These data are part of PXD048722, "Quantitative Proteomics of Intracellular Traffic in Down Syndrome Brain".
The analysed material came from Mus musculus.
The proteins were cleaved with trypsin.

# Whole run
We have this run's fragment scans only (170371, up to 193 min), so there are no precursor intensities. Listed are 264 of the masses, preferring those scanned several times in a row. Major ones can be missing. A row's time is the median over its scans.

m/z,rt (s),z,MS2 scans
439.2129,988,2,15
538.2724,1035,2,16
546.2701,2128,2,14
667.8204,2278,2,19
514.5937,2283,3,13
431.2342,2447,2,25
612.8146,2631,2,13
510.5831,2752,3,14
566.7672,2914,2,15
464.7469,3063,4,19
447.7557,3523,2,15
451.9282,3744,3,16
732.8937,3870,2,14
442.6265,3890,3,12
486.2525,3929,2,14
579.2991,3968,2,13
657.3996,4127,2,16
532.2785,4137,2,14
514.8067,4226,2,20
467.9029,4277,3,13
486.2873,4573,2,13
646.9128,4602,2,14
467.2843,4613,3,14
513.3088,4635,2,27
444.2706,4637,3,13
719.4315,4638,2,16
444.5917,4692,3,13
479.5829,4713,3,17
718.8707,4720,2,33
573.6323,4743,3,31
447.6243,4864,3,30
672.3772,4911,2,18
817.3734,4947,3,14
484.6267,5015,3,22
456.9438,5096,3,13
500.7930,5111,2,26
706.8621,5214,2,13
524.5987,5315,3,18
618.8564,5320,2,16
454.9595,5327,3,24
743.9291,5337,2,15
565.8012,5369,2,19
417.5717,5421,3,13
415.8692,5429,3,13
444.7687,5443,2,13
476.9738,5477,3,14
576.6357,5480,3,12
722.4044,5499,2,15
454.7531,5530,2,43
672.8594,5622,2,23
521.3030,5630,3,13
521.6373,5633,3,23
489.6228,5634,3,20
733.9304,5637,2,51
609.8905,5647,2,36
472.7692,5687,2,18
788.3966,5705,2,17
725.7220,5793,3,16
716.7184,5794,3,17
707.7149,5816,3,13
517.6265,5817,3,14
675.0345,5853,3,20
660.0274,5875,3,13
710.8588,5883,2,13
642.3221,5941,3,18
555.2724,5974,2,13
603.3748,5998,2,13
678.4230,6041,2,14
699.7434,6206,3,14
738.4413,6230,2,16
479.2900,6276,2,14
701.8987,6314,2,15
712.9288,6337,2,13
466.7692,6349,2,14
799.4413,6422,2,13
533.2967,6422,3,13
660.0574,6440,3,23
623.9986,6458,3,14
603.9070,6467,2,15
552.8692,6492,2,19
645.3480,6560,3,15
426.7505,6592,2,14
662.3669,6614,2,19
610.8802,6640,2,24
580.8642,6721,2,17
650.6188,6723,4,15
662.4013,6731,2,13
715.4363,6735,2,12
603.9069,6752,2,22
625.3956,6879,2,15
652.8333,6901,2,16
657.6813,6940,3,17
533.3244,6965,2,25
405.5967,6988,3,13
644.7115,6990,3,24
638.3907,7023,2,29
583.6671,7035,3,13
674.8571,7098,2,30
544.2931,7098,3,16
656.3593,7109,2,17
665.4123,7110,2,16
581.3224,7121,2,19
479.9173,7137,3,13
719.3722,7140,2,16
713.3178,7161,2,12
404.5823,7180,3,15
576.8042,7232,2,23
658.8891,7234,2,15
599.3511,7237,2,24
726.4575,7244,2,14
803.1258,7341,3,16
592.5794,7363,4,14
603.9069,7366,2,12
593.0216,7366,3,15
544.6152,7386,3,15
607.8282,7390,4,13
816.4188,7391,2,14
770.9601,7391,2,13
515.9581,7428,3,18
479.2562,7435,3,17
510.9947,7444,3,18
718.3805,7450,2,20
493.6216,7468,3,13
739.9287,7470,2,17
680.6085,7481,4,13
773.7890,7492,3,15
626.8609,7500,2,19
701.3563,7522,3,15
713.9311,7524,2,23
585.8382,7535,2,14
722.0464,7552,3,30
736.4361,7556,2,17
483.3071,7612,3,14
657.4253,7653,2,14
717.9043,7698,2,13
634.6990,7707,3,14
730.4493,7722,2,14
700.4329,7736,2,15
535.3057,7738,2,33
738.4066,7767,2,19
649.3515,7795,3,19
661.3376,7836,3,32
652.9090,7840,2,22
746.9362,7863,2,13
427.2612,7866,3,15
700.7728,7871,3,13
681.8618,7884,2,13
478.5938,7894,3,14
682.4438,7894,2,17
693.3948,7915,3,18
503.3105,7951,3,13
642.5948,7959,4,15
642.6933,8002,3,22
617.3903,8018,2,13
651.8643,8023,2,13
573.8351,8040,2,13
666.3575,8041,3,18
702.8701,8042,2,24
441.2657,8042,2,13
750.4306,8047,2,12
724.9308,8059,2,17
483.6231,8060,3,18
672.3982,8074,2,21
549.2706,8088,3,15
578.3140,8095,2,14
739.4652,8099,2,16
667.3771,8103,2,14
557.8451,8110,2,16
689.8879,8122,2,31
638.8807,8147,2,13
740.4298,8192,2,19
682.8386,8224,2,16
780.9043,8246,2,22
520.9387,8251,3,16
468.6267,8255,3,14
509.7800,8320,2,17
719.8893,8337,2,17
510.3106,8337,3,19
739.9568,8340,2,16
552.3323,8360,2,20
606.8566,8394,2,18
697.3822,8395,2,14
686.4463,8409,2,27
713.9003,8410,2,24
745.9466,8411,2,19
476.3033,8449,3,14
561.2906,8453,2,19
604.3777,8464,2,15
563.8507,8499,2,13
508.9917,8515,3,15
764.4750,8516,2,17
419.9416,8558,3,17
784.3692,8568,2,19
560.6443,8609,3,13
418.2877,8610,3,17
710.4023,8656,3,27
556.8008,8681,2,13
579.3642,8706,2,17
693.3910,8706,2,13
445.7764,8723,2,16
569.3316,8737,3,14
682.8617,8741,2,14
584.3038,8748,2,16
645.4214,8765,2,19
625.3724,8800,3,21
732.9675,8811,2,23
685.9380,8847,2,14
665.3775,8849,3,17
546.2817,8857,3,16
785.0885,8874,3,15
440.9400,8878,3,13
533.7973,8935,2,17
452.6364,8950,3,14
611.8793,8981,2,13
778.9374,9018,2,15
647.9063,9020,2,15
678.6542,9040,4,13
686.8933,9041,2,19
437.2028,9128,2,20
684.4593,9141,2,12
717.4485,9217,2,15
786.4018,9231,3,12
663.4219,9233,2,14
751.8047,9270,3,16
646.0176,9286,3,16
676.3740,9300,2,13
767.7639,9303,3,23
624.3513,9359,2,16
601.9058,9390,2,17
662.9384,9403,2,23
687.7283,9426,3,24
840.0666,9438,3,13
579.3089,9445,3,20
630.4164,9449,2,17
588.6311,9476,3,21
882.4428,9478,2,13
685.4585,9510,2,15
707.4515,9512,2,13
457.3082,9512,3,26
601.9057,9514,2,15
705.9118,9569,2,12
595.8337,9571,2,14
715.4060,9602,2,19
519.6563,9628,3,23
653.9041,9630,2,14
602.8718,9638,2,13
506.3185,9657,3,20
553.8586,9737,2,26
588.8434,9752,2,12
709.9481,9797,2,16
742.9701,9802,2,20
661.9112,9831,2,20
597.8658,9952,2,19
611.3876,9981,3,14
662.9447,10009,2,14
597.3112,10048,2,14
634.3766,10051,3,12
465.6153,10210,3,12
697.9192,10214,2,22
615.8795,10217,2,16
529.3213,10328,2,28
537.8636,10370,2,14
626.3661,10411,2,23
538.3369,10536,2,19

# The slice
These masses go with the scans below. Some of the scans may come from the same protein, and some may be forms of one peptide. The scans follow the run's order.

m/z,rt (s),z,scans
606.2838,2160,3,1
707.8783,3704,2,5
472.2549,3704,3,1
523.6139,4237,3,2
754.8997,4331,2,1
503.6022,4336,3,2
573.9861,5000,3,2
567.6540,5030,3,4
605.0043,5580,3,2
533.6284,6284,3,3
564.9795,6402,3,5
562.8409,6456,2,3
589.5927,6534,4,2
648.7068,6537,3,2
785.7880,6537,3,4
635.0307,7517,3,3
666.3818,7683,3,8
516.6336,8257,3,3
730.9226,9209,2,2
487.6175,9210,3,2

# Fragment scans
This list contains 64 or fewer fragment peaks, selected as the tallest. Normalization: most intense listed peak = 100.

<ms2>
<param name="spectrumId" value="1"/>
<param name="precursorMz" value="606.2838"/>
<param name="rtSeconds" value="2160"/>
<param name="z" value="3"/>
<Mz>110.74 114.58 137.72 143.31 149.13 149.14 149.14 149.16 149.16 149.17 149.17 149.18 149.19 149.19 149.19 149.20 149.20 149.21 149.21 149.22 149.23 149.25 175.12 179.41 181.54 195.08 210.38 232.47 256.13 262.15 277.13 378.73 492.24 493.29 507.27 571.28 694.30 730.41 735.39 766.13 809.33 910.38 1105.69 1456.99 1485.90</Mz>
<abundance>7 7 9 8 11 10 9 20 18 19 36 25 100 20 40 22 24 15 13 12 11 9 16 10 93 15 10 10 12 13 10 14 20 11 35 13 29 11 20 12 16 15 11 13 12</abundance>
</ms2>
Ion assignments: {"175.12": "y1 +R", "262.15": "y2 +S", "492.24": "y4 +TE", "694.30": "y6 +SD", "809.33": "y7 +D", "910.38": "y8 +T", "507.27": "b2 +(tmtpro)-SD", "735.39": "b4 +VE"}
Best candidate: (tmtpro)-SDVETATDSDTESR - 0.99
From: Disks large-associated protein 2 (Dlgap2, Q8BJ42)

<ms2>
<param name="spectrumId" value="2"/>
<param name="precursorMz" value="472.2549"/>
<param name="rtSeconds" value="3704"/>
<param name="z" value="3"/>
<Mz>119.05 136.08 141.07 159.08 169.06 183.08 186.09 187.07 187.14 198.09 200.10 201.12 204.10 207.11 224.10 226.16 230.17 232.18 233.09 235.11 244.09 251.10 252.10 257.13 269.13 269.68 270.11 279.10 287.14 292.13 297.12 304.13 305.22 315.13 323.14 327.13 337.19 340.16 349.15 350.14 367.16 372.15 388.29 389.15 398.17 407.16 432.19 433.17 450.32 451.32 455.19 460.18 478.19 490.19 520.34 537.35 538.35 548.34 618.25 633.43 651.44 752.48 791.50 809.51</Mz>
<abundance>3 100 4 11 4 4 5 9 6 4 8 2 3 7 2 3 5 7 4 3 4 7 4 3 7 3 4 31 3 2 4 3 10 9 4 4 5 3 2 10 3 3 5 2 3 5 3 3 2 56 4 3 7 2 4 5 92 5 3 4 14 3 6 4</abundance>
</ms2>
Ion assignments: {"451.32": "y1 +K(tmtpro)", "538.35": "y2 +S", "269.68": "y2++", "651.44": "y3 +L", "752.48": "y4 +T", "809.51": "y5 +G", "292.13": "b3 +GAY", "407.16": "b4 +D", "478.19": "b5 +A", "520.34": "y2-H2O", "633.43": "y3-H2O", "791.50": "y5-H2O", "389.15": "b4-H2O", "460.18": "b5-H2O", "141.07": "GT-H2O internal", "159.08": "GT internal", "186.09": "QG internal", "187.07": "DA internal", "200.10": "AQ internal", "201.12": "LS internal", "207.11": "AY-CO internal", "235.11": "AY internal", "251.10": "YD-CO internal", "257.13": "AQG internal", "269.13": "QGT-H2O internal", "279.10": "YD internal", "287.14": "QGT internal", "315.13": "DAQ internal", "350.14": "AYD internal", "372.15": "DAQG internal", "136.08": "immonium Y", "305.22": "whole tag"}
Best candidate: GAYDAQGTLSK(tmtpro) - 0.99
From: Isoform 4 of Myelin basic protein (Mbp, P04370-4) (or a close relative)

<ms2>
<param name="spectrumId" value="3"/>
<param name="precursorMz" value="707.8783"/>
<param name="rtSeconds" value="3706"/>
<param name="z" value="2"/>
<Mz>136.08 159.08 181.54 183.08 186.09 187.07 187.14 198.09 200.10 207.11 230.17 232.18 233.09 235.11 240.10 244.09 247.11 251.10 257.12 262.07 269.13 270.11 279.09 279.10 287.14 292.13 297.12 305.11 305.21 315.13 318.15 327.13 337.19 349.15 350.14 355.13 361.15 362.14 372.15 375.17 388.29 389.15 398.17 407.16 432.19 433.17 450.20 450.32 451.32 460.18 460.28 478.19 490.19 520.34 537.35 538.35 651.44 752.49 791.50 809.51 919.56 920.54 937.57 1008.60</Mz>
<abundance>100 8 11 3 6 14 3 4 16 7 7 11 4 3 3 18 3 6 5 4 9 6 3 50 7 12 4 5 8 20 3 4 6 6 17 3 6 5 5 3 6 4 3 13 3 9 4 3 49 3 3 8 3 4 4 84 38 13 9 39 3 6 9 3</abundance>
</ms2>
Same neutral mass as scan 2, in a different charge state and at about the same time. Recurring here: scan 2's b3, b4, b5, y1, y2, y3, y4 and y5.
Ion assignments: {"451.32": "y1 +K(tmtpro)", "538.35": "y2 +S", "651.44": "y3 +L", "752.49": "y4 +T", "809.51": "y5 +G", "937.57": "y6 +Q", "1008.60": "y7 +A", "292.13": "b3 +GAY", "407.16": "b4 +D", "478.19": "b5 +A", "520.34": "y2-H2O", "791.50": "y5-H2O", "919.56": "y6-H2O", "920.54": "y6-NH3", "460.28": "y6-H2O++", "389.15": "b4-H2O", "460.18": "b5-H2O", "450.20": "a5", "159.08": "GT internal", "186.09": "QG internal", "187.07": "DA internal", "200.10": "AQ internal", "207.11": "AY-CO internal", "235.11": "AY internal", "251.10": "YD-CO internal", "257.12": "AQG internal", "269.13": "QGT-H2O internal", "279.10": "YD internal", "287.14": "QGT internal", "315.13": "DAQ internal", "350.14": "AYD internal", "372.15": "DAQG internal", "136.08": "immonium Y", "305.21": "whole tag"}
Best candidate: GAYDAQGTLSK(tmtpro) - 0.99
From: Isoform 4 of Myelin basic protein (Mbp, P04370-4) (or a close relative)

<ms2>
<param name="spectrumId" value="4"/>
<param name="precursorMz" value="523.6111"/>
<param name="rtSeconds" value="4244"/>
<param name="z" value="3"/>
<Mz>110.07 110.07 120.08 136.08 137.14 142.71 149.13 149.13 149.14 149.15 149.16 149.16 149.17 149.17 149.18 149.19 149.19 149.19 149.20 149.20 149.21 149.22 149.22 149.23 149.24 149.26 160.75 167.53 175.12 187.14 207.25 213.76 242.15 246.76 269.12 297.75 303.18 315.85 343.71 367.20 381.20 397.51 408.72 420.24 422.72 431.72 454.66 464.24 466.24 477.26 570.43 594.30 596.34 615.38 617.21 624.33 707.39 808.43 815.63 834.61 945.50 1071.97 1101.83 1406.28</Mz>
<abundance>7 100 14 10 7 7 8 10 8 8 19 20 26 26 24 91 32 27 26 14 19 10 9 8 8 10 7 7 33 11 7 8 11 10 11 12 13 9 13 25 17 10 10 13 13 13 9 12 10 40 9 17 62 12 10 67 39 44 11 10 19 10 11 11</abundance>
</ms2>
Ion assignments: {"175.12": "y1 +R", "303.18": "y2 +Q", "466.24": "y3 +Y", "594.30": "y4 +Q", "707.39": "y5 +L", "808.43": "y6 +T", "945.50": "y7 +H", "420.24": "b1 +(tmtpro)-D", "477.26": "b2 +G", "624.33": "b3 +F", "381.20": "b4++ +H", "431.72": "b5++ +T", "464.24": "y7-H2O++", "422.72": "b5-H2O++", "596.34": "a3", "242.15": "LQ internal", "110.07": "immonium H", "120.08": "immonium F", "136.08": "immonium Y"}
Best candidate: (tmtpro)-DGFHTLQYQR - 0.99
From: Disks large-associated protein 2 (Dlgap2, Q8BJ42)

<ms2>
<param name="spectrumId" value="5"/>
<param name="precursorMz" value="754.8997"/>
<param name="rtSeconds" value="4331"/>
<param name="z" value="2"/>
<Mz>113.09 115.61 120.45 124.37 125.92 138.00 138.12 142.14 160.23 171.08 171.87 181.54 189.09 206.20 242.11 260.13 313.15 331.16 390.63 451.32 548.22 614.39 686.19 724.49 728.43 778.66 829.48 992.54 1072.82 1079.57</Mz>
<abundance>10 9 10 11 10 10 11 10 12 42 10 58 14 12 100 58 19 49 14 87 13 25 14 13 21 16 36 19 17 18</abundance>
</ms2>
Ion assignments: {"451.32": "y1 +K(tmtpro)", "614.39": "y2 +Y", "728.43": "y3 +N", "829.48": "y4 +T", "992.54": "y5 +Y", "1079.57": "y6 +S", "189.09": "b2 +ST", "260.13": "b3 +A", "331.16": "b4 +A", "171.08": "b2-H2O", "242.11": "b3-H2O", "313.15": "b4-H2O"}
Best candidate: STAAVSYTNYK(tmtpro) - 0.99
From: Disks large-associated protein 2 (Dlgap2, Q8BJ42)

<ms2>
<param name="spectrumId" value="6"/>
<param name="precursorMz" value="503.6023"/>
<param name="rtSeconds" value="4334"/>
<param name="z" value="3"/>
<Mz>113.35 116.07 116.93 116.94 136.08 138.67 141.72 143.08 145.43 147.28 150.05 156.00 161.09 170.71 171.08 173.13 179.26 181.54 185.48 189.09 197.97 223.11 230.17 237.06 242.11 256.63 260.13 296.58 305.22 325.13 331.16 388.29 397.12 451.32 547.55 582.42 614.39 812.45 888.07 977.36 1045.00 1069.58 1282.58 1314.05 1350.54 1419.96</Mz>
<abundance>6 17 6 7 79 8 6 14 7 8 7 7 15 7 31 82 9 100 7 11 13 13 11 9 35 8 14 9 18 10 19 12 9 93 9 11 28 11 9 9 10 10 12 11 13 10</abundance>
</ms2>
Same neutral mass as scan 5, in a different charge state and at about the same time. The peaks in common include that scan's b2, b3, b4, y1 and y2.
Ion assignments: {"451.32": "y1 +K(tmtpro)", "614.39": "y2 +Y", "189.09": "b2 +ST", "260.13": "b3 +A", "331.16": "b4 +A", "812.45": "y4-NH3", "171.08": "b2-H2O", "242.11": "b3-H2O", "161.09": "a2", "136.08": "immonium Y", "305.22": "whole tag"}
Best candidate: STAAVSYTNYK(tmtpro) - 0.99
From: Disks large-associated protein 2 (Dlgap2, Q8BJ42)

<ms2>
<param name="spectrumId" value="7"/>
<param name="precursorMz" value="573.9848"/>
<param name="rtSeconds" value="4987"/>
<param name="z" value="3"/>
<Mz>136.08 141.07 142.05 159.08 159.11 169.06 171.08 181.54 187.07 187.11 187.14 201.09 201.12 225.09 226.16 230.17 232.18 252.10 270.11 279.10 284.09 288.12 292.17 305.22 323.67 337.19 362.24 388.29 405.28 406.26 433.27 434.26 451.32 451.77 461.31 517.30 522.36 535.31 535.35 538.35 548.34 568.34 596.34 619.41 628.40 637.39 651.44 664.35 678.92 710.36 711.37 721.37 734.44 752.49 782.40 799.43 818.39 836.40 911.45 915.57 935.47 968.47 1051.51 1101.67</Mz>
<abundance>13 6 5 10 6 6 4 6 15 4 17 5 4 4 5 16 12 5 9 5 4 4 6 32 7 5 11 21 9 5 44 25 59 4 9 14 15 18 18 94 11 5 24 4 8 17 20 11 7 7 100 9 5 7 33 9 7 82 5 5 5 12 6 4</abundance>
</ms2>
Against scan 2, the neutral mass is about 305.19 Da heavier. Shared peaks include scan 2's y1, y2, y3 and y4.
Ion assignments: {"451.32": "y1 +K(tmtpro)", "538.35": "y2 +S", "651.44": "y3 +L", "752.49": "y4 +T", "362.24": "b1 +(tmtpro)-G", "433.27": "b2 +A", "596.34": "b3 +Y", "711.37": "b4 +D", "782.40": "b5 +A", "911.45": "b6 +Q(deam)", "968.47": "b7 +G", "1051.51": "b8-H2O", "405.28": "a2", "568.34": "a3", "141.07": "GT-H2O internal", "159.08": "GT internal", "187.07": "DA internal", "201.09": "AQ(deam) internal", "201.12": "LS internal", "270.11": "Q(deam)GT-H2O internal", "279.10": "YD internal", "288.12": "Q(deam)GT internal", "136.08": "immonium Y", "305.22": "whole tag"}
Best candidate: (tmtpro)-GAYDAQ(deam)GTLSK(tmtpro) - 0.99
From: Isoform 4 of Myelin basic protein (Mbp, P04370-4) (or a close relative)

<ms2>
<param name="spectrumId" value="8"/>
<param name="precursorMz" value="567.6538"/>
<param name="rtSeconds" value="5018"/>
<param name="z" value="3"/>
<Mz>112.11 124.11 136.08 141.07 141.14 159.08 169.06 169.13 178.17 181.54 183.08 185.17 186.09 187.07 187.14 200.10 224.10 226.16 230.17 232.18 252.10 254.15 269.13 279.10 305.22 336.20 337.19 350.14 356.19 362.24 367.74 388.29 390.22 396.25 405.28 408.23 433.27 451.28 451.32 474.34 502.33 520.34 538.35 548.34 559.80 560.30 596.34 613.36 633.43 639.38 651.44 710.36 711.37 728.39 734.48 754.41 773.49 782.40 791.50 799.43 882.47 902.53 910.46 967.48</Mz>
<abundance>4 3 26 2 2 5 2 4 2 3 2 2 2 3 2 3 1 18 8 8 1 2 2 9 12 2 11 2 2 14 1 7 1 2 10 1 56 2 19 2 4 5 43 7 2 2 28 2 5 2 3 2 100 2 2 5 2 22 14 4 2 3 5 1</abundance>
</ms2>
Relative to scan 2, this peptide measures about 286.20 Da heavier. Shared peaks include scan 2's y1, y2 and y3.
Ion assignments: {"451.32": "y1 +K(tmtpro)", "538.35": "y2 +S", "651.44": "y3 +L", "734.48": "y4 +T(-h2o)", "367.74": "y4++", "791.50": "y5 +G", "396.25": "y5++", "362.24": "b1 +(tmtpro)-G", "433.27": "b2 +A", "596.34": "b3 +Y", "711.37": "b4 +D", "782.40": "b5 +A", "910.46": "b6 +Q", "967.48": "b7 +G", "520.34": "y2-H2O", "633.43": "y3-H2O", "773.49": "y5-H2O", "902.53": "y6-NH3", "451.28": "y6-H2O++", "405.28": "a2", "754.41": "a5", "882.47": "a6", "141.07": "GT(-h2o) internal", "159.08": "DA-CO internal", "186.09": "QG internal", "187.07": "DA internal", "200.10": "AQ internal", "254.15": "GT(-h2o)L internal", "269.13": "QGT(-h2o) internal", "279.10": "YD internal", "350.14": "AYD internal", "136.08": "immonium Y", "305.22": "whole tag"}
Best candidate: (tmtpro)-GAYDAQGT(-h2o)LSK(tmtpro) - 0.85; none of these - 0.15
From: Isoform 4 of Myelin basic protein (Mbp, P04370-4) (or a close relative)

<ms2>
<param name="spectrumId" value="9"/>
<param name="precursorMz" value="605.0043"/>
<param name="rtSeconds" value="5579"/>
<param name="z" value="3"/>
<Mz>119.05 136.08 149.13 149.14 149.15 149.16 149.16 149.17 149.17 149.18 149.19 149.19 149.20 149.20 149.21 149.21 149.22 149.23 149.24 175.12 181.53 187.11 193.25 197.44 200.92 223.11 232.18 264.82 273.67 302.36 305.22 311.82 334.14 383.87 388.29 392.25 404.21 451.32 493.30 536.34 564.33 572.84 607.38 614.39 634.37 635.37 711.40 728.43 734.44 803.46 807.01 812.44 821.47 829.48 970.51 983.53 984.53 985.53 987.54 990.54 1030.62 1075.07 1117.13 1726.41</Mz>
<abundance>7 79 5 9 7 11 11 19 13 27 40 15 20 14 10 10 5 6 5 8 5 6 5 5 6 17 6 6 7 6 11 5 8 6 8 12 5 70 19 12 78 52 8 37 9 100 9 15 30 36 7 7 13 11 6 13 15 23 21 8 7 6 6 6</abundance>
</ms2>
Relative to scan 6, this peptide measures about 304.21 Da heavier. The peaks in common include scan 6's y1 and y2. Shifted by that mass: scan 6's b2 to 493.30, b3 to 564.33, b4 to 635.37.
Ion assignments: {"451.32": "y1 +K(tmtpro)", "614.39": "y2 +Y", "728.43": "y3 +N", "829.48": "y4 +T", "392.25": "b1 +(tmtpro)-S", "493.30": "b2 +T", "564.33": "b3 +A", "635.37": "b4 +A", "734.44": "b5 +V", "821.47": "b6 +S", "984.53": "b7 +Y", "711.40": "y3-NH3", "812.44": "y4-NH3", "803.46": "b6-H2O", "536.34": "a3", "607.38": "a4", "187.11": "VS internal", "136.08": "immonium Y", "305.22": "whole tag"}
Best candidate: (tmtpro)-STAAVSYTNYK(tmtpro) - 0.99
From: Disks large-associated protein 2 (Dlgap2, Q8BJ42)

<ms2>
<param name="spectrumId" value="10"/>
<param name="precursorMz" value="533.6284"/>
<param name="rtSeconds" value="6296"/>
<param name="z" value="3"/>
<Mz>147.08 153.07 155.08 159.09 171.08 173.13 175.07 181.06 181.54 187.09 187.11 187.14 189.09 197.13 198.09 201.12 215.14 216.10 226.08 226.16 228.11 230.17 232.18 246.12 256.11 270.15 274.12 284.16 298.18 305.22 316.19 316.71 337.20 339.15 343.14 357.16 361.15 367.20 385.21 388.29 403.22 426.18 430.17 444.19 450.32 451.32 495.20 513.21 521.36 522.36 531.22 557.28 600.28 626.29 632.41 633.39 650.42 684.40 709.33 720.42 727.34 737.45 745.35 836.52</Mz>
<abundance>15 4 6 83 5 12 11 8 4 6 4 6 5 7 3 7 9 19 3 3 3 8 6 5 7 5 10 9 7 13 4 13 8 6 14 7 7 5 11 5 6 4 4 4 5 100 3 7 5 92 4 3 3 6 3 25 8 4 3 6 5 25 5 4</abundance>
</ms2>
Ion assignments: {"451.32": "y1 +K(tmtpro)", "226.16": "y1++", "522.36": "y2 +A", "650.42": "y3 +Q", "737.45": "y4 +S", "836.52": "y5 +V", "175.07": "b2 +SS", "361.15": "b3 +W", "632.41": "y3-H2O", "633.39": "y3-NH3", "720.42": "y4-NH3", "343.14": "b3-H2O", "430.17": "b4-H2O", "531.22": "b5-H2O", "745.35": "b7-H2O", "147.08": "a2", "171.08": "ST-H2O internal", "173.13": "TV-CO internal", "187.11": "VS internal", "187.14": "TL-CO internal", "189.09": "ST internal", "197.13": "TL-H2O internal", "198.09": "SQ-H2O internal", "201.12": "TV internal", "215.14": "TL internal", "216.10": "SQ internal", "246.12": "SW-CO internal", "256.11": "SW-H2O internal", "274.12": "SW internal", "298.18": "TLT-H2O internal", "316.19": "TLT internal", "403.22": "STLT internal", "159.09": "immonium W", "305.22": "whole tag"}
Best candidate: SSWSTLTVSQAK(tmtpro) - 0.99
From: Disks large-associated protein 2 (Dlgap2, Q8BJ42)

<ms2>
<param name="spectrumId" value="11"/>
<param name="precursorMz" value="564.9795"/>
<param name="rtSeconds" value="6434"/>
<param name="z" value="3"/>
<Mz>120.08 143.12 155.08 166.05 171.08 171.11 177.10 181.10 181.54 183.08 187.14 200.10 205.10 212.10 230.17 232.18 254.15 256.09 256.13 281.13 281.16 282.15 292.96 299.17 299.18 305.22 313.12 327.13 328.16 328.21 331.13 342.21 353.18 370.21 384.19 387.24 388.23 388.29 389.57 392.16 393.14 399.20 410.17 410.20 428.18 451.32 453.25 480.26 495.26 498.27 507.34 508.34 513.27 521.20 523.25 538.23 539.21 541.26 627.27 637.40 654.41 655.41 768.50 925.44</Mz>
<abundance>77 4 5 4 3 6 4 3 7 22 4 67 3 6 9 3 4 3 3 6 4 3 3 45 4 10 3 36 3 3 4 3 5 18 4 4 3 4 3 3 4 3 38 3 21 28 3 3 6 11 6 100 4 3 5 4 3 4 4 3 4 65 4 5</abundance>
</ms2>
Ion assignments: {"451.32": "y1 +K(tmtpro)", "508.34": "y2 +G", "655.41": "y3 +F", "328.21": "y3++", "768.50": "y4 +I", "200.10": "b2 +AQ", "299.17": "b3 +V", "370.21": "b4 +A", "498.27": "b5 +Q", "925.44": "b10", "637.40": "y3-H2O", "183.08": "b2-NH3", "281.16": "b3-H2O", "282.15": "b3-NH3", "353.18": "b4-NH3", "480.26": "b5-H2O", "342.21": "a4", "143.12": "VA-CO internal", "155.08": "PG internal", "171.11": "VA internal", "177.10": "FG-CO internal", "205.10": "FG internal", "212.10": "PGG internal", "327.13": "PGGD internal", "331.13": "GGDT internal", "428.18": "PGGDT internal", "541.26": "PGGDTI internal", "120.08": "immonium F", "305.22": "whole tag"}
Best candidate: AQVAQPGGDTIFGK(tmtpro) - 0.99
From: Adenosine 5'-monophosphoramidase HINT1 (Hint1, P70349)

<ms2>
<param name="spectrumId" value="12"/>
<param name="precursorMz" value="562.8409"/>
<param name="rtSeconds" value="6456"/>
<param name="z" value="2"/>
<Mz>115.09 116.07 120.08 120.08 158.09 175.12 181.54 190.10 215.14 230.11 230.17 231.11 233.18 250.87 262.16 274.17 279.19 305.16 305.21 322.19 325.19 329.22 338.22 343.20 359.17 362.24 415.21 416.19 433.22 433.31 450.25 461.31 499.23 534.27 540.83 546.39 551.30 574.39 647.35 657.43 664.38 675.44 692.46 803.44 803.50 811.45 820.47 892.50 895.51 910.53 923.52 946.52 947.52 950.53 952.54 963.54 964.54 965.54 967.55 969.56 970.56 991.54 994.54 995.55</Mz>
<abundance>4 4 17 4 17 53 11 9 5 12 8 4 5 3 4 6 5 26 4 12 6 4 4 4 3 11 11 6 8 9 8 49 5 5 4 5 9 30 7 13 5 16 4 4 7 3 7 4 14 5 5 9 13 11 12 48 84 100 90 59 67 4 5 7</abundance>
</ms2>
Ion assignments: {"175.12": "y1 +R", "322.19": "y2 +F", "450.25": "y3 +Q", "551.30": "y4 +T", "664.38": "y5 +L", "362.24": "b1 +(tmtpro)-G", "461.31": "b2 +V", "574.39": "b3 +L", "675.44": "b4 +T", "803.50": "b5 +Q", "158.09": "y1-NH3", "305.16": "y2-NH3", "433.22": "y3-NH3", "534.27": "y4-NH3", "647.35": "y5-NH3", "657.43": "b4-H2O", "433.31": "a2", "546.39": "a3", "325.19": "LTQ-H2O internal", "343.20": "LTQ internal", "120.08": "immonium F", "305.21": "whole tag"}
Best candidate: (tmtpro)-GVLTQFR - 0.99
From: (E3-independent) E2 ubiquitin-conjugating enzyme UBE2O (Ube2o, Q6ZPJ3)

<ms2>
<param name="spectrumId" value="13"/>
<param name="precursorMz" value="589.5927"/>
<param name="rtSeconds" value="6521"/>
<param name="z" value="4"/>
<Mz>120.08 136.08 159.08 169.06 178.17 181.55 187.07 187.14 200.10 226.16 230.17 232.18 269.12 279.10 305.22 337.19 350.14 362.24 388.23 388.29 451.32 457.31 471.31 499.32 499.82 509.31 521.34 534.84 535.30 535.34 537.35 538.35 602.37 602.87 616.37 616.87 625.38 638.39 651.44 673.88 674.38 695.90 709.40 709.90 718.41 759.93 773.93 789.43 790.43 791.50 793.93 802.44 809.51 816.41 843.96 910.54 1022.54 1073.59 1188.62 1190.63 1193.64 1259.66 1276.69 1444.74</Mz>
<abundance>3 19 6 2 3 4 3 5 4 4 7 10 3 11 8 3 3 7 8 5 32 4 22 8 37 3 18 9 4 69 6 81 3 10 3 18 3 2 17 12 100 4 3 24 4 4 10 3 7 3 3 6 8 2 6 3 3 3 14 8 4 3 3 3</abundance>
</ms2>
Compared with scan 2, this peptide measures about 940.60 Da heavier. Shared peaks include scan 2's y1, y2, y3 and y5.
Ion assignments: {"451.32": "y1 +K(tmtpro)", "538.35": "y2 +S", "651.44": "y3 +L", "809.51": "y5 +GT", "362.24": "b1 +(tmtpro)-G", "509.31": "b2 +F", "471.31": "b3++ +K(tmtpro)", "499.82": "b4++ +G", "535.34": "b5++ +A", "616.87": "b6++ +Y", "674.38": "b7++ +D", "709.90": "b8++ +A", "773.93": "b9++ +Q", "802.44": "b10++ +G", "791.50": "y5-H2O", "793.93": "b10-NH3++", "843.96": "b11-H2O++", "159.08": "GT internal", "187.07": "DA internal", "200.10": "AQ internal", "279.10": "YD internal", "350.14": "AYD internal", "120.08": "immonium F", "136.08": "immonium Y", "305.22": "whole tag"}
Best candidate: (tmtpro)-GFK(tmtpro)GAYDAQGTLSK(tmtpro) - 0.99
From: Isoform 4 of Myelin basic protein (Mbp, P04370-4) (or a close relative)

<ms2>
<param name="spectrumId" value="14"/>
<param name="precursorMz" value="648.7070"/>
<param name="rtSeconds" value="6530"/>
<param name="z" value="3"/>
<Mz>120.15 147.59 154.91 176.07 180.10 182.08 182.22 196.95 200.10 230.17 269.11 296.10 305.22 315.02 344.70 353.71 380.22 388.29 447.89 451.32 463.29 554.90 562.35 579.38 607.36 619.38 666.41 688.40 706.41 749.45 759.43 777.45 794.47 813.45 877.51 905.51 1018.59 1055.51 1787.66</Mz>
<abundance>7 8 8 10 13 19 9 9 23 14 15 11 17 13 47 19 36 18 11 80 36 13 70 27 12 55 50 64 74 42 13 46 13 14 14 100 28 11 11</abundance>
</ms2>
Ion assignments: {"451.32": "y1 +K(tmtpro)", "579.38": "y2 +Q", "666.41": "y3 +S", "813.45": "y4 +M(ox)", "463.29": "b2 +(tmtpro)-SA", "562.35": "b3 +V", "619.38": "b4 +G", "706.41": "b5 +S", "777.45": "b6 +A", "905.51": "b7 +Q", "1018.59": "b8 +L", "688.40": "b5-H2O", "759.43": "b6-H2O", "749.45": "a6", "877.51": "a7", "200.10": "AQ internal", "305.22": "whole tag"}
Best candidate: (tmtpro)-SAVGSAQLLM(ox)SQK(tmtpro) - 0.99
From: Disks large-associated protein 2 (Dlgap2, Q8BJ42) (or a close relative)

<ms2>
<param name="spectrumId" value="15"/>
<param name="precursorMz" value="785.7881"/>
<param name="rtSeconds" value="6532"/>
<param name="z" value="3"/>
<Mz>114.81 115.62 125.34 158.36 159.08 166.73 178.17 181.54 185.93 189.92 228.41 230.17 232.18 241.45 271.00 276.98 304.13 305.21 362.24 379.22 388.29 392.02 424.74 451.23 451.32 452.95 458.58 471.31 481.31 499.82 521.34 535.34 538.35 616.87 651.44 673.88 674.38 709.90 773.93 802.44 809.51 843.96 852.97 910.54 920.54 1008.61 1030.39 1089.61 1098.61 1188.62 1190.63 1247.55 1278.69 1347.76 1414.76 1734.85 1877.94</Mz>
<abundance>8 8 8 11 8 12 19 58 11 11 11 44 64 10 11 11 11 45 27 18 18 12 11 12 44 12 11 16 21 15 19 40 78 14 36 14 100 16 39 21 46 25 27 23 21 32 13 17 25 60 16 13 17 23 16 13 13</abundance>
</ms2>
The same neutral mass as scan 13, at another charge and at about the same time. Shared peaks include that scan's b7++, b8++, b9++, b10++, y1, y2, y3 and y5.
Ion assignments: {"451.32": "y1 +K(tmtpro)", "538.35": "y2 +S", "651.44": "y3 +L", "809.51": "y5 +GT", "1008.61": "y7 +AQ", "1414.76": "y11", "362.24": "b1 +(tmtpro)-G", "471.31": "b3++ +FK(tmtpro)", "499.82": "b4++ +G", "535.34": "b5++ +A", "616.87": "b6++ +Y", "1347.76": "b7 +D", "674.38": "b7++", "709.90": "b8++ +A", "773.93": "b9++ +Q", "802.44": "b10++ +G", "852.97": "b11++ +T", "920.54": "y6-NH3", "843.96": "b11-H2O++", "481.31": "a2", "159.08": "GT internal", "305.21": "whole tag"}
Best candidate: (tmtpro)-GFK(tmtpro)GAYDAQGTLSK(tmtpro) - 0.99
From: Isoform 4 of Myelin basic protein (Mbp, P04370-4) (or a close relative)

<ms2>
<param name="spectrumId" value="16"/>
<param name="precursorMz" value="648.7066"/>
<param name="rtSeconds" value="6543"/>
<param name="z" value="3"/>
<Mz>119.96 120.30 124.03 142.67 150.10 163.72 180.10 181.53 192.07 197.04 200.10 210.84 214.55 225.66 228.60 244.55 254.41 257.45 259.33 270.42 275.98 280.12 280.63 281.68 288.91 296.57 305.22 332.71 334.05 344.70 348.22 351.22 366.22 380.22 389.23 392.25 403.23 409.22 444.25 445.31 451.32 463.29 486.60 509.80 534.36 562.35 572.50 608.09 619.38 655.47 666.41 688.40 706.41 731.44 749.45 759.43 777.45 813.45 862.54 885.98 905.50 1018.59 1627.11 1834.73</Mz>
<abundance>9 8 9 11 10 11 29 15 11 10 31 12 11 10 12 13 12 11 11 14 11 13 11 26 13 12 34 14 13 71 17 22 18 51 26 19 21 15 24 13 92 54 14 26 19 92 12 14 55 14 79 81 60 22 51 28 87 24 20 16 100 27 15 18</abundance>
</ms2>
Same precursor as scan 14 and at about the same time. Shared peaks include that scan's b4, b5, b6, b7, b8, y1, y3 and y4.
Ion assignments: {"451.32": "y1 +K(tmtpro)", "666.41": "y3 +SQ", "813.45": "y4 +M(ox)", "392.25": "b1 +(tmtpro)-S", "463.29": "b2 +A", "562.35": "b3 +V", "619.38": "b4 +G", "706.41": "b5 +S", "777.45": "b6 +A", "905.50": "b7 +Q", "1018.59": "b8 +L", "281.68": "y2-NH3++", "862.54": "y5-CH4SO", "688.40": "b5-H2O", "759.43": "b6-H2O", "534.36": "a3", "749.45": "a6", "200.10": "AQ internal", "305.22": "whole tag"}
Best candidate: (tmtpro)-SAVGSAQLLM(ox)SQK(tmtpro) - 0.99
From: Disks large-associated protein 2 (Dlgap2, Q8BJ42) (or a close relative)

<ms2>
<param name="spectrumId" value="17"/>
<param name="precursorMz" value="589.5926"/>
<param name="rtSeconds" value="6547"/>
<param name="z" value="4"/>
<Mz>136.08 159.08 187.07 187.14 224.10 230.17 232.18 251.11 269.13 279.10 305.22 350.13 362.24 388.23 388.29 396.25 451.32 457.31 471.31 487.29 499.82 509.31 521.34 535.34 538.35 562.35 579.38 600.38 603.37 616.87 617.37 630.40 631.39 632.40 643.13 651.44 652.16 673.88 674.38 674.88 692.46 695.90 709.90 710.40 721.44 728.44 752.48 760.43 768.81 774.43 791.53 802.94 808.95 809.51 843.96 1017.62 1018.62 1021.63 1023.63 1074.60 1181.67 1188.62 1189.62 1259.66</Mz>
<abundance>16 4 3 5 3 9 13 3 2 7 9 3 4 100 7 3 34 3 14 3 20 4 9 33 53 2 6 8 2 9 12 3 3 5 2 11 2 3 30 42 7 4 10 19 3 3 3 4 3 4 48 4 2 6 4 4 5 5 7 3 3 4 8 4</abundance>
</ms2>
Same precursor as scan 13 and at about the same time. Recurring here: that scan's b5++, b6++, b7++, b8++, y1, y2, y3 and y5.
Ion assignments: {"451.32": "y1 +K(tmtpro)", "538.35": "y2 +S", "651.44": "y3 +L", "752.48": "y4 +T", "809.51": "y5 +G", "362.24": "b1 +(tmtpro)-G", "509.31": "b2 +F", "471.31": "b3++ +K(tmtpro)", "499.82": "b4++ +G", "535.34": "b5++ +A", "616.87": "b6++ +Y", "674.38": "b7++ +D", "709.90": "b8++ +A", "396.25": "y5-H2O++", "843.96": "b11-H2O++", "350.13": "AYD internal", "136.08": "immonium Y", "305.22": "whole tag", "617.37": "b6++ 13C", "674.88": "b7++ 13C"}
Best candidate: (tmtpro)-GFK(tmtpro)GAYDAQGTLSK(tmtpro) - 0.99
From: Isoform 4 of Myelin basic protein (Mbp, P04370-4) (or a close relative)

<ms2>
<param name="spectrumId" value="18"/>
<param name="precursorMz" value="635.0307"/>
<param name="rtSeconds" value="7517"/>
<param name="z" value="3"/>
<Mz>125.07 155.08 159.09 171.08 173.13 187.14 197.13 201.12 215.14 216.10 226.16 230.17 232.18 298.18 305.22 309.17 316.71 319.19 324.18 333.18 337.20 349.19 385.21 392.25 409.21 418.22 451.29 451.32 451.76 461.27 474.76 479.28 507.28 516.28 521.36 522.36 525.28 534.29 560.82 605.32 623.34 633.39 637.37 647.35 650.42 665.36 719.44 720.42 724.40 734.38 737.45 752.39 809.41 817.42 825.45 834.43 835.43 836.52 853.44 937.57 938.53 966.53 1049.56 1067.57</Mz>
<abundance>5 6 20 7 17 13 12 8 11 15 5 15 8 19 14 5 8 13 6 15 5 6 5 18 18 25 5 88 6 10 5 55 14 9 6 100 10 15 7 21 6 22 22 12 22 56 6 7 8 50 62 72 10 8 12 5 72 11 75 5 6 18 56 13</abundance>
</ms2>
Compared with scan 10, this peptide measures about 304.21 Da heavier. Shared peaks include scan 10's y1, y1++, y2, y3, y4 and y5. Shifted by that mass: scan 10's b2 to 479.28, b3 to 665.36.
Ion assignments: {"451.32": "y1 +K(tmtpro)", "226.16": "y1++", "522.36": "y2 +A", "650.42": "y3 +Q", "737.45": "y4 +S", "836.52": "y5 +V", "937.57": "y6 +T", "392.25": "b1 +(tmtpro)-S", "479.28": "b2 +S", "665.36": "b3 +W", "752.39": "b4 +S", "853.44": "b5 +T", "966.53": "b6 +L", "1067.57": "b7 +T", "633.39": "y3-NH3", "719.44": "y4-H2O", "720.42": "y4-NH3", "461.27": "b2-H2O", "647.35": "b3-H2O", "734.38": "b4-H2O", "835.43": "b5-H2O", "1049.56": "b7-H2O", "451.29": "a2", "637.37": "a3", "724.40": "a4", "825.45": "a5", "938.53": "a6", "173.13": "TV-CO internal", "187.14": "TL-CO internal", "197.13": "TL-H2O internal", "201.12": "TV internal", "215.14": "TL internal", "216.10": "SQ internal", "159.09": "immonium W", "305.22": "whole tag"}
Best candidate: (tmtpro)-SSWSTLTVSQAK(tmtpro) - 0.99
From: Disks large-associated protein 2 (Dlgap2, Q8BJ42)

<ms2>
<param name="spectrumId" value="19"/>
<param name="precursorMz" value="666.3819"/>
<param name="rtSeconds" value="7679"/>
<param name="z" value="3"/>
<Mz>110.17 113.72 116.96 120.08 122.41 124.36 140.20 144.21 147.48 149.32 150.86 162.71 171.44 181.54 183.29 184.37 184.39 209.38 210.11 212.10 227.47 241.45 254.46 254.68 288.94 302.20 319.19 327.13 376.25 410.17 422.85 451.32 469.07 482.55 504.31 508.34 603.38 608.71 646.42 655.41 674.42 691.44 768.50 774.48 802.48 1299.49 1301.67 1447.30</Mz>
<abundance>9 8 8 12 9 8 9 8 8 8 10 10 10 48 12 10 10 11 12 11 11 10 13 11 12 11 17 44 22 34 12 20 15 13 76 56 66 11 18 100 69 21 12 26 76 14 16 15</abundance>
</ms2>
Against scan 11, this peptide measures about 304.21 Da heavier. Shared peaks include scan 11's y1, y2, y3 and y4. Moved by the same mass: scan 11's b2 to 504.31, b3 to 603.38, b4 to 674.42, b5 to 802.48.
Ion assignments: {"451.32": "y1 +K(tmtpro)", "508.34": "y2 +G", "655.41": "y3 +F", "768.50": "y4 +I", "376.25": "b1 +(tmtpro)-A", "504.31": "b2 +Q", "603.38": "b3 +V", "674.42": "b4 +A", "802.48": "b5 +Q", "646.42": "a4", "774.48": "a5", "212.10": "PGG internal", "327.13": "PGGD internal", "120.08": "immonium F"}
Best candidate: (tmtpro)-AQVAQPGGDTIFGK(tmtpro) - 0.99
From: Adenosine 5'-monophosphoramidase HINT1 (Hint1, P70349)

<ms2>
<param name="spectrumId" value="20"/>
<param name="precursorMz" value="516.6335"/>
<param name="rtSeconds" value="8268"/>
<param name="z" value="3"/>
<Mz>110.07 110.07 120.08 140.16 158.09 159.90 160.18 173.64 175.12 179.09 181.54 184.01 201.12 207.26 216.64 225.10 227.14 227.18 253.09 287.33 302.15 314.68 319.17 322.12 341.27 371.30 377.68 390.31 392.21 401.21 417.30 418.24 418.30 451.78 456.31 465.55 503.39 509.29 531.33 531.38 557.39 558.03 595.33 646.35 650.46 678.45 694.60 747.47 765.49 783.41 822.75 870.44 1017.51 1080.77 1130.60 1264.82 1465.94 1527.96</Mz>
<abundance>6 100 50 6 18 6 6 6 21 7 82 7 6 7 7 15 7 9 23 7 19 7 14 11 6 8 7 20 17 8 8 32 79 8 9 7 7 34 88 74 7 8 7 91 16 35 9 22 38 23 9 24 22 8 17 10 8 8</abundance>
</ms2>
Ion assignments: {"175.12": "y1 +R", "319.17": "y3 +SG", "418.24": "y4 +V", "531.33": "y5 +L", "646.35": "y6 +D", "783.41": "y7 +H", "392.21": "y7++", "870.44": "y8 +S", "1017.51": "y9 +F", "1130.60": "y10 +L", "418.30": "b1 +(tmtpro)-L", "531.38": "b2 +L", "678.45": "b3 +F", "765.49": "b4 +S", "451.78": "b5++ +H", "509.29": "b6++ +D", "158.09": "y1-NH3", "302.15": "y3-NH3", "401.21": "y4-NH3", "747.47": "b4-H2O", "390.31": "a1", "503.39": "a2", "650.46": "a3", "225.10": "SH internal", "253.09": "HD internal", "110.07": "immonium H", "120.08": "immonium F"}
Best candidate: (tmtpro)-LLFSHDLVSGR - 0.99
From: (E3-independent) E2 ubiquitin-conjugating enzyme UBE2O (Ube2o, Q6ZPJ3)

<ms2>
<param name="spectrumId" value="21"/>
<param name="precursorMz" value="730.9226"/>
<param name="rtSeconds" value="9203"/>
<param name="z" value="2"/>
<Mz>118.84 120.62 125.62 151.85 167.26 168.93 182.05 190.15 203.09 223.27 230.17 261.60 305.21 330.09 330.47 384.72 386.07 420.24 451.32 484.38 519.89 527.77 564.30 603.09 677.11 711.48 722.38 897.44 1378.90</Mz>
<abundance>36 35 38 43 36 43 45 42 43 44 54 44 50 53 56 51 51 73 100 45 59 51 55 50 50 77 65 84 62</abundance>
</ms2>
Ion assignments: {"451.32": "y1 +K(tmtpro)", "711.48": "y3 +FL", "420.24": "b1 +(tmtpro)-D", "564.30": "b3 +GS", "897.44": "b5 +WF", "305.21": "whole tag"}
Best candidate: (tmtpro)-DGSWFLK(tmtpro) - 0.95
From: Disks large-associated protein 2 (Dlgap2, Q8BJ42)

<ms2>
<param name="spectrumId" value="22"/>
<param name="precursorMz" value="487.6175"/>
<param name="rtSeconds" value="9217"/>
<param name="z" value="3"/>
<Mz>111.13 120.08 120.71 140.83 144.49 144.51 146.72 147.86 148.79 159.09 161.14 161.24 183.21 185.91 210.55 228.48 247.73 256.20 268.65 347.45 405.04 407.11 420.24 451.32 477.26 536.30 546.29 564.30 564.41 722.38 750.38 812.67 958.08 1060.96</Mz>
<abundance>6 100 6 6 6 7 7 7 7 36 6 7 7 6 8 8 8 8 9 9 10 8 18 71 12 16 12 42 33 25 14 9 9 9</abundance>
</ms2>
Same neutral mass as scan 21, in a different charge state and at about the same time. Shared peaks include scan 21's b1, b3 and y1.
Ion assignments: {"451.32": "y1 +K(tmtpro)", "564.41": "y2 +L", "420.24": "b1 +(tmtpro)-D", "477.26": "b2 +G", "564.30": "b3 +S", "750.38": "b4 +W", "546.29": "b3-H2O", "536.30": "a3", "722.38": "a4", "120.08": "immonium F", "159.09": "immonium W"}
Best candidate: (tmtpro)-DGSWFLK(tmtpro) - 0.99
From: Disks large-associated protein 2 (Dlgap2, Q8BJ42)

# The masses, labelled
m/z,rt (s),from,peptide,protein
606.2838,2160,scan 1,(tmtpro)-SDVETATDSDTESR,Dlgap2
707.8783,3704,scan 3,GAYDAQGTLSK(tmtpro),Mbp (or a close relative)
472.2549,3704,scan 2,GAYDAQGTLSK(tmtpro),Mbp (or a close relative)
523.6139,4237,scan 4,(tmtpro)-DGFHTLQYQR,Dlgap2
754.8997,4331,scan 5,STAAVSYTNYK(tmtpro),Dlgap2
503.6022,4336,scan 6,STAAVSYTNYK(tmtpro),Dlgap2
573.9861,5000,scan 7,(tmtpro)-GAYDAQ(deam)GTLSK(tmtpro),Mbp (or a close relative)
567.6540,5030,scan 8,(tmtpro)-GAYDAQGT(-h2o)LSK(tmtpro),Mbp (or a close relative)
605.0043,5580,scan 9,(tmtpro)-STAAVSYTNYK(tmtpro),Dlgap2
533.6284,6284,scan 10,SSWSTLTVSQAK(tmtpro),Dlgap2
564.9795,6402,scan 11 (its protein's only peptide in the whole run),AQVAQPGGDTIFGK(tmtpro),Hint1 (rests on one peptide)
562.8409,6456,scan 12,(tmtpro)-GVLTQFR,Ube2o
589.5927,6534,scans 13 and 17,(tmtpro)-GFK(tmtpro)GAYDAQGTLSK(tmtpro),Mbp (or a close relative)
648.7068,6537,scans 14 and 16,(tmtpro)-SAVGSAQLLM(ox)SQK(tmtpro),Dlgap2 (or a close relative)
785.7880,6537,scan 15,(tmtpro)-GFK(tmtpro)GAYDAQGTLSK(tmtpro),Mbp (or a close relative)
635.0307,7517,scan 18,(tmtpro)-SSWSTLTVSQAK(tmtpro),Dlgap2
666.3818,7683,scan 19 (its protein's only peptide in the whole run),(tmtpro)-AQVAQPGGDTIFGK(tmtpro),Hint1 (rests on one peptide)
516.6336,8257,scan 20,(tmtpro)-LLFSHDLVSGR,Ube2o
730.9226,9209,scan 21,(tmtpro)-DGSWFLK(tmtpro),Dlgap2
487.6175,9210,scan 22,(tmtpro)-DGSWFLK(tmtpro),Dlgap2

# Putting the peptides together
- Scans 1, 4, 5, 6, 9, 10, 14, 16, 18, 21 and 22: 6 peptides of Disks large-associated protein 2 (Dlgap2, Q8BJ42). These scans cover residues 208-217, 372-383, 604-614, 737-750, 871-877 and 912-924 of its 1059 residues. 1 of the peptides could also come from a close relative.
- Scans 2, 3, 7, 8, 13, 15 and 17: 2 peptides of Isoform 4 of Myelin basic protein (Mbp, P04370-4). These scans cover residues 164-177 of its 195 residues. Each could also come from a close relative.
- Scans 12 and 20: 2 peptides of (E3-independent) E2 ubiquitin-conjugating enzyme UBE2O (Ube2o, Q6ZPJ3). These scans cover residues 54-64 and 1267-1273 of its 1288 residues.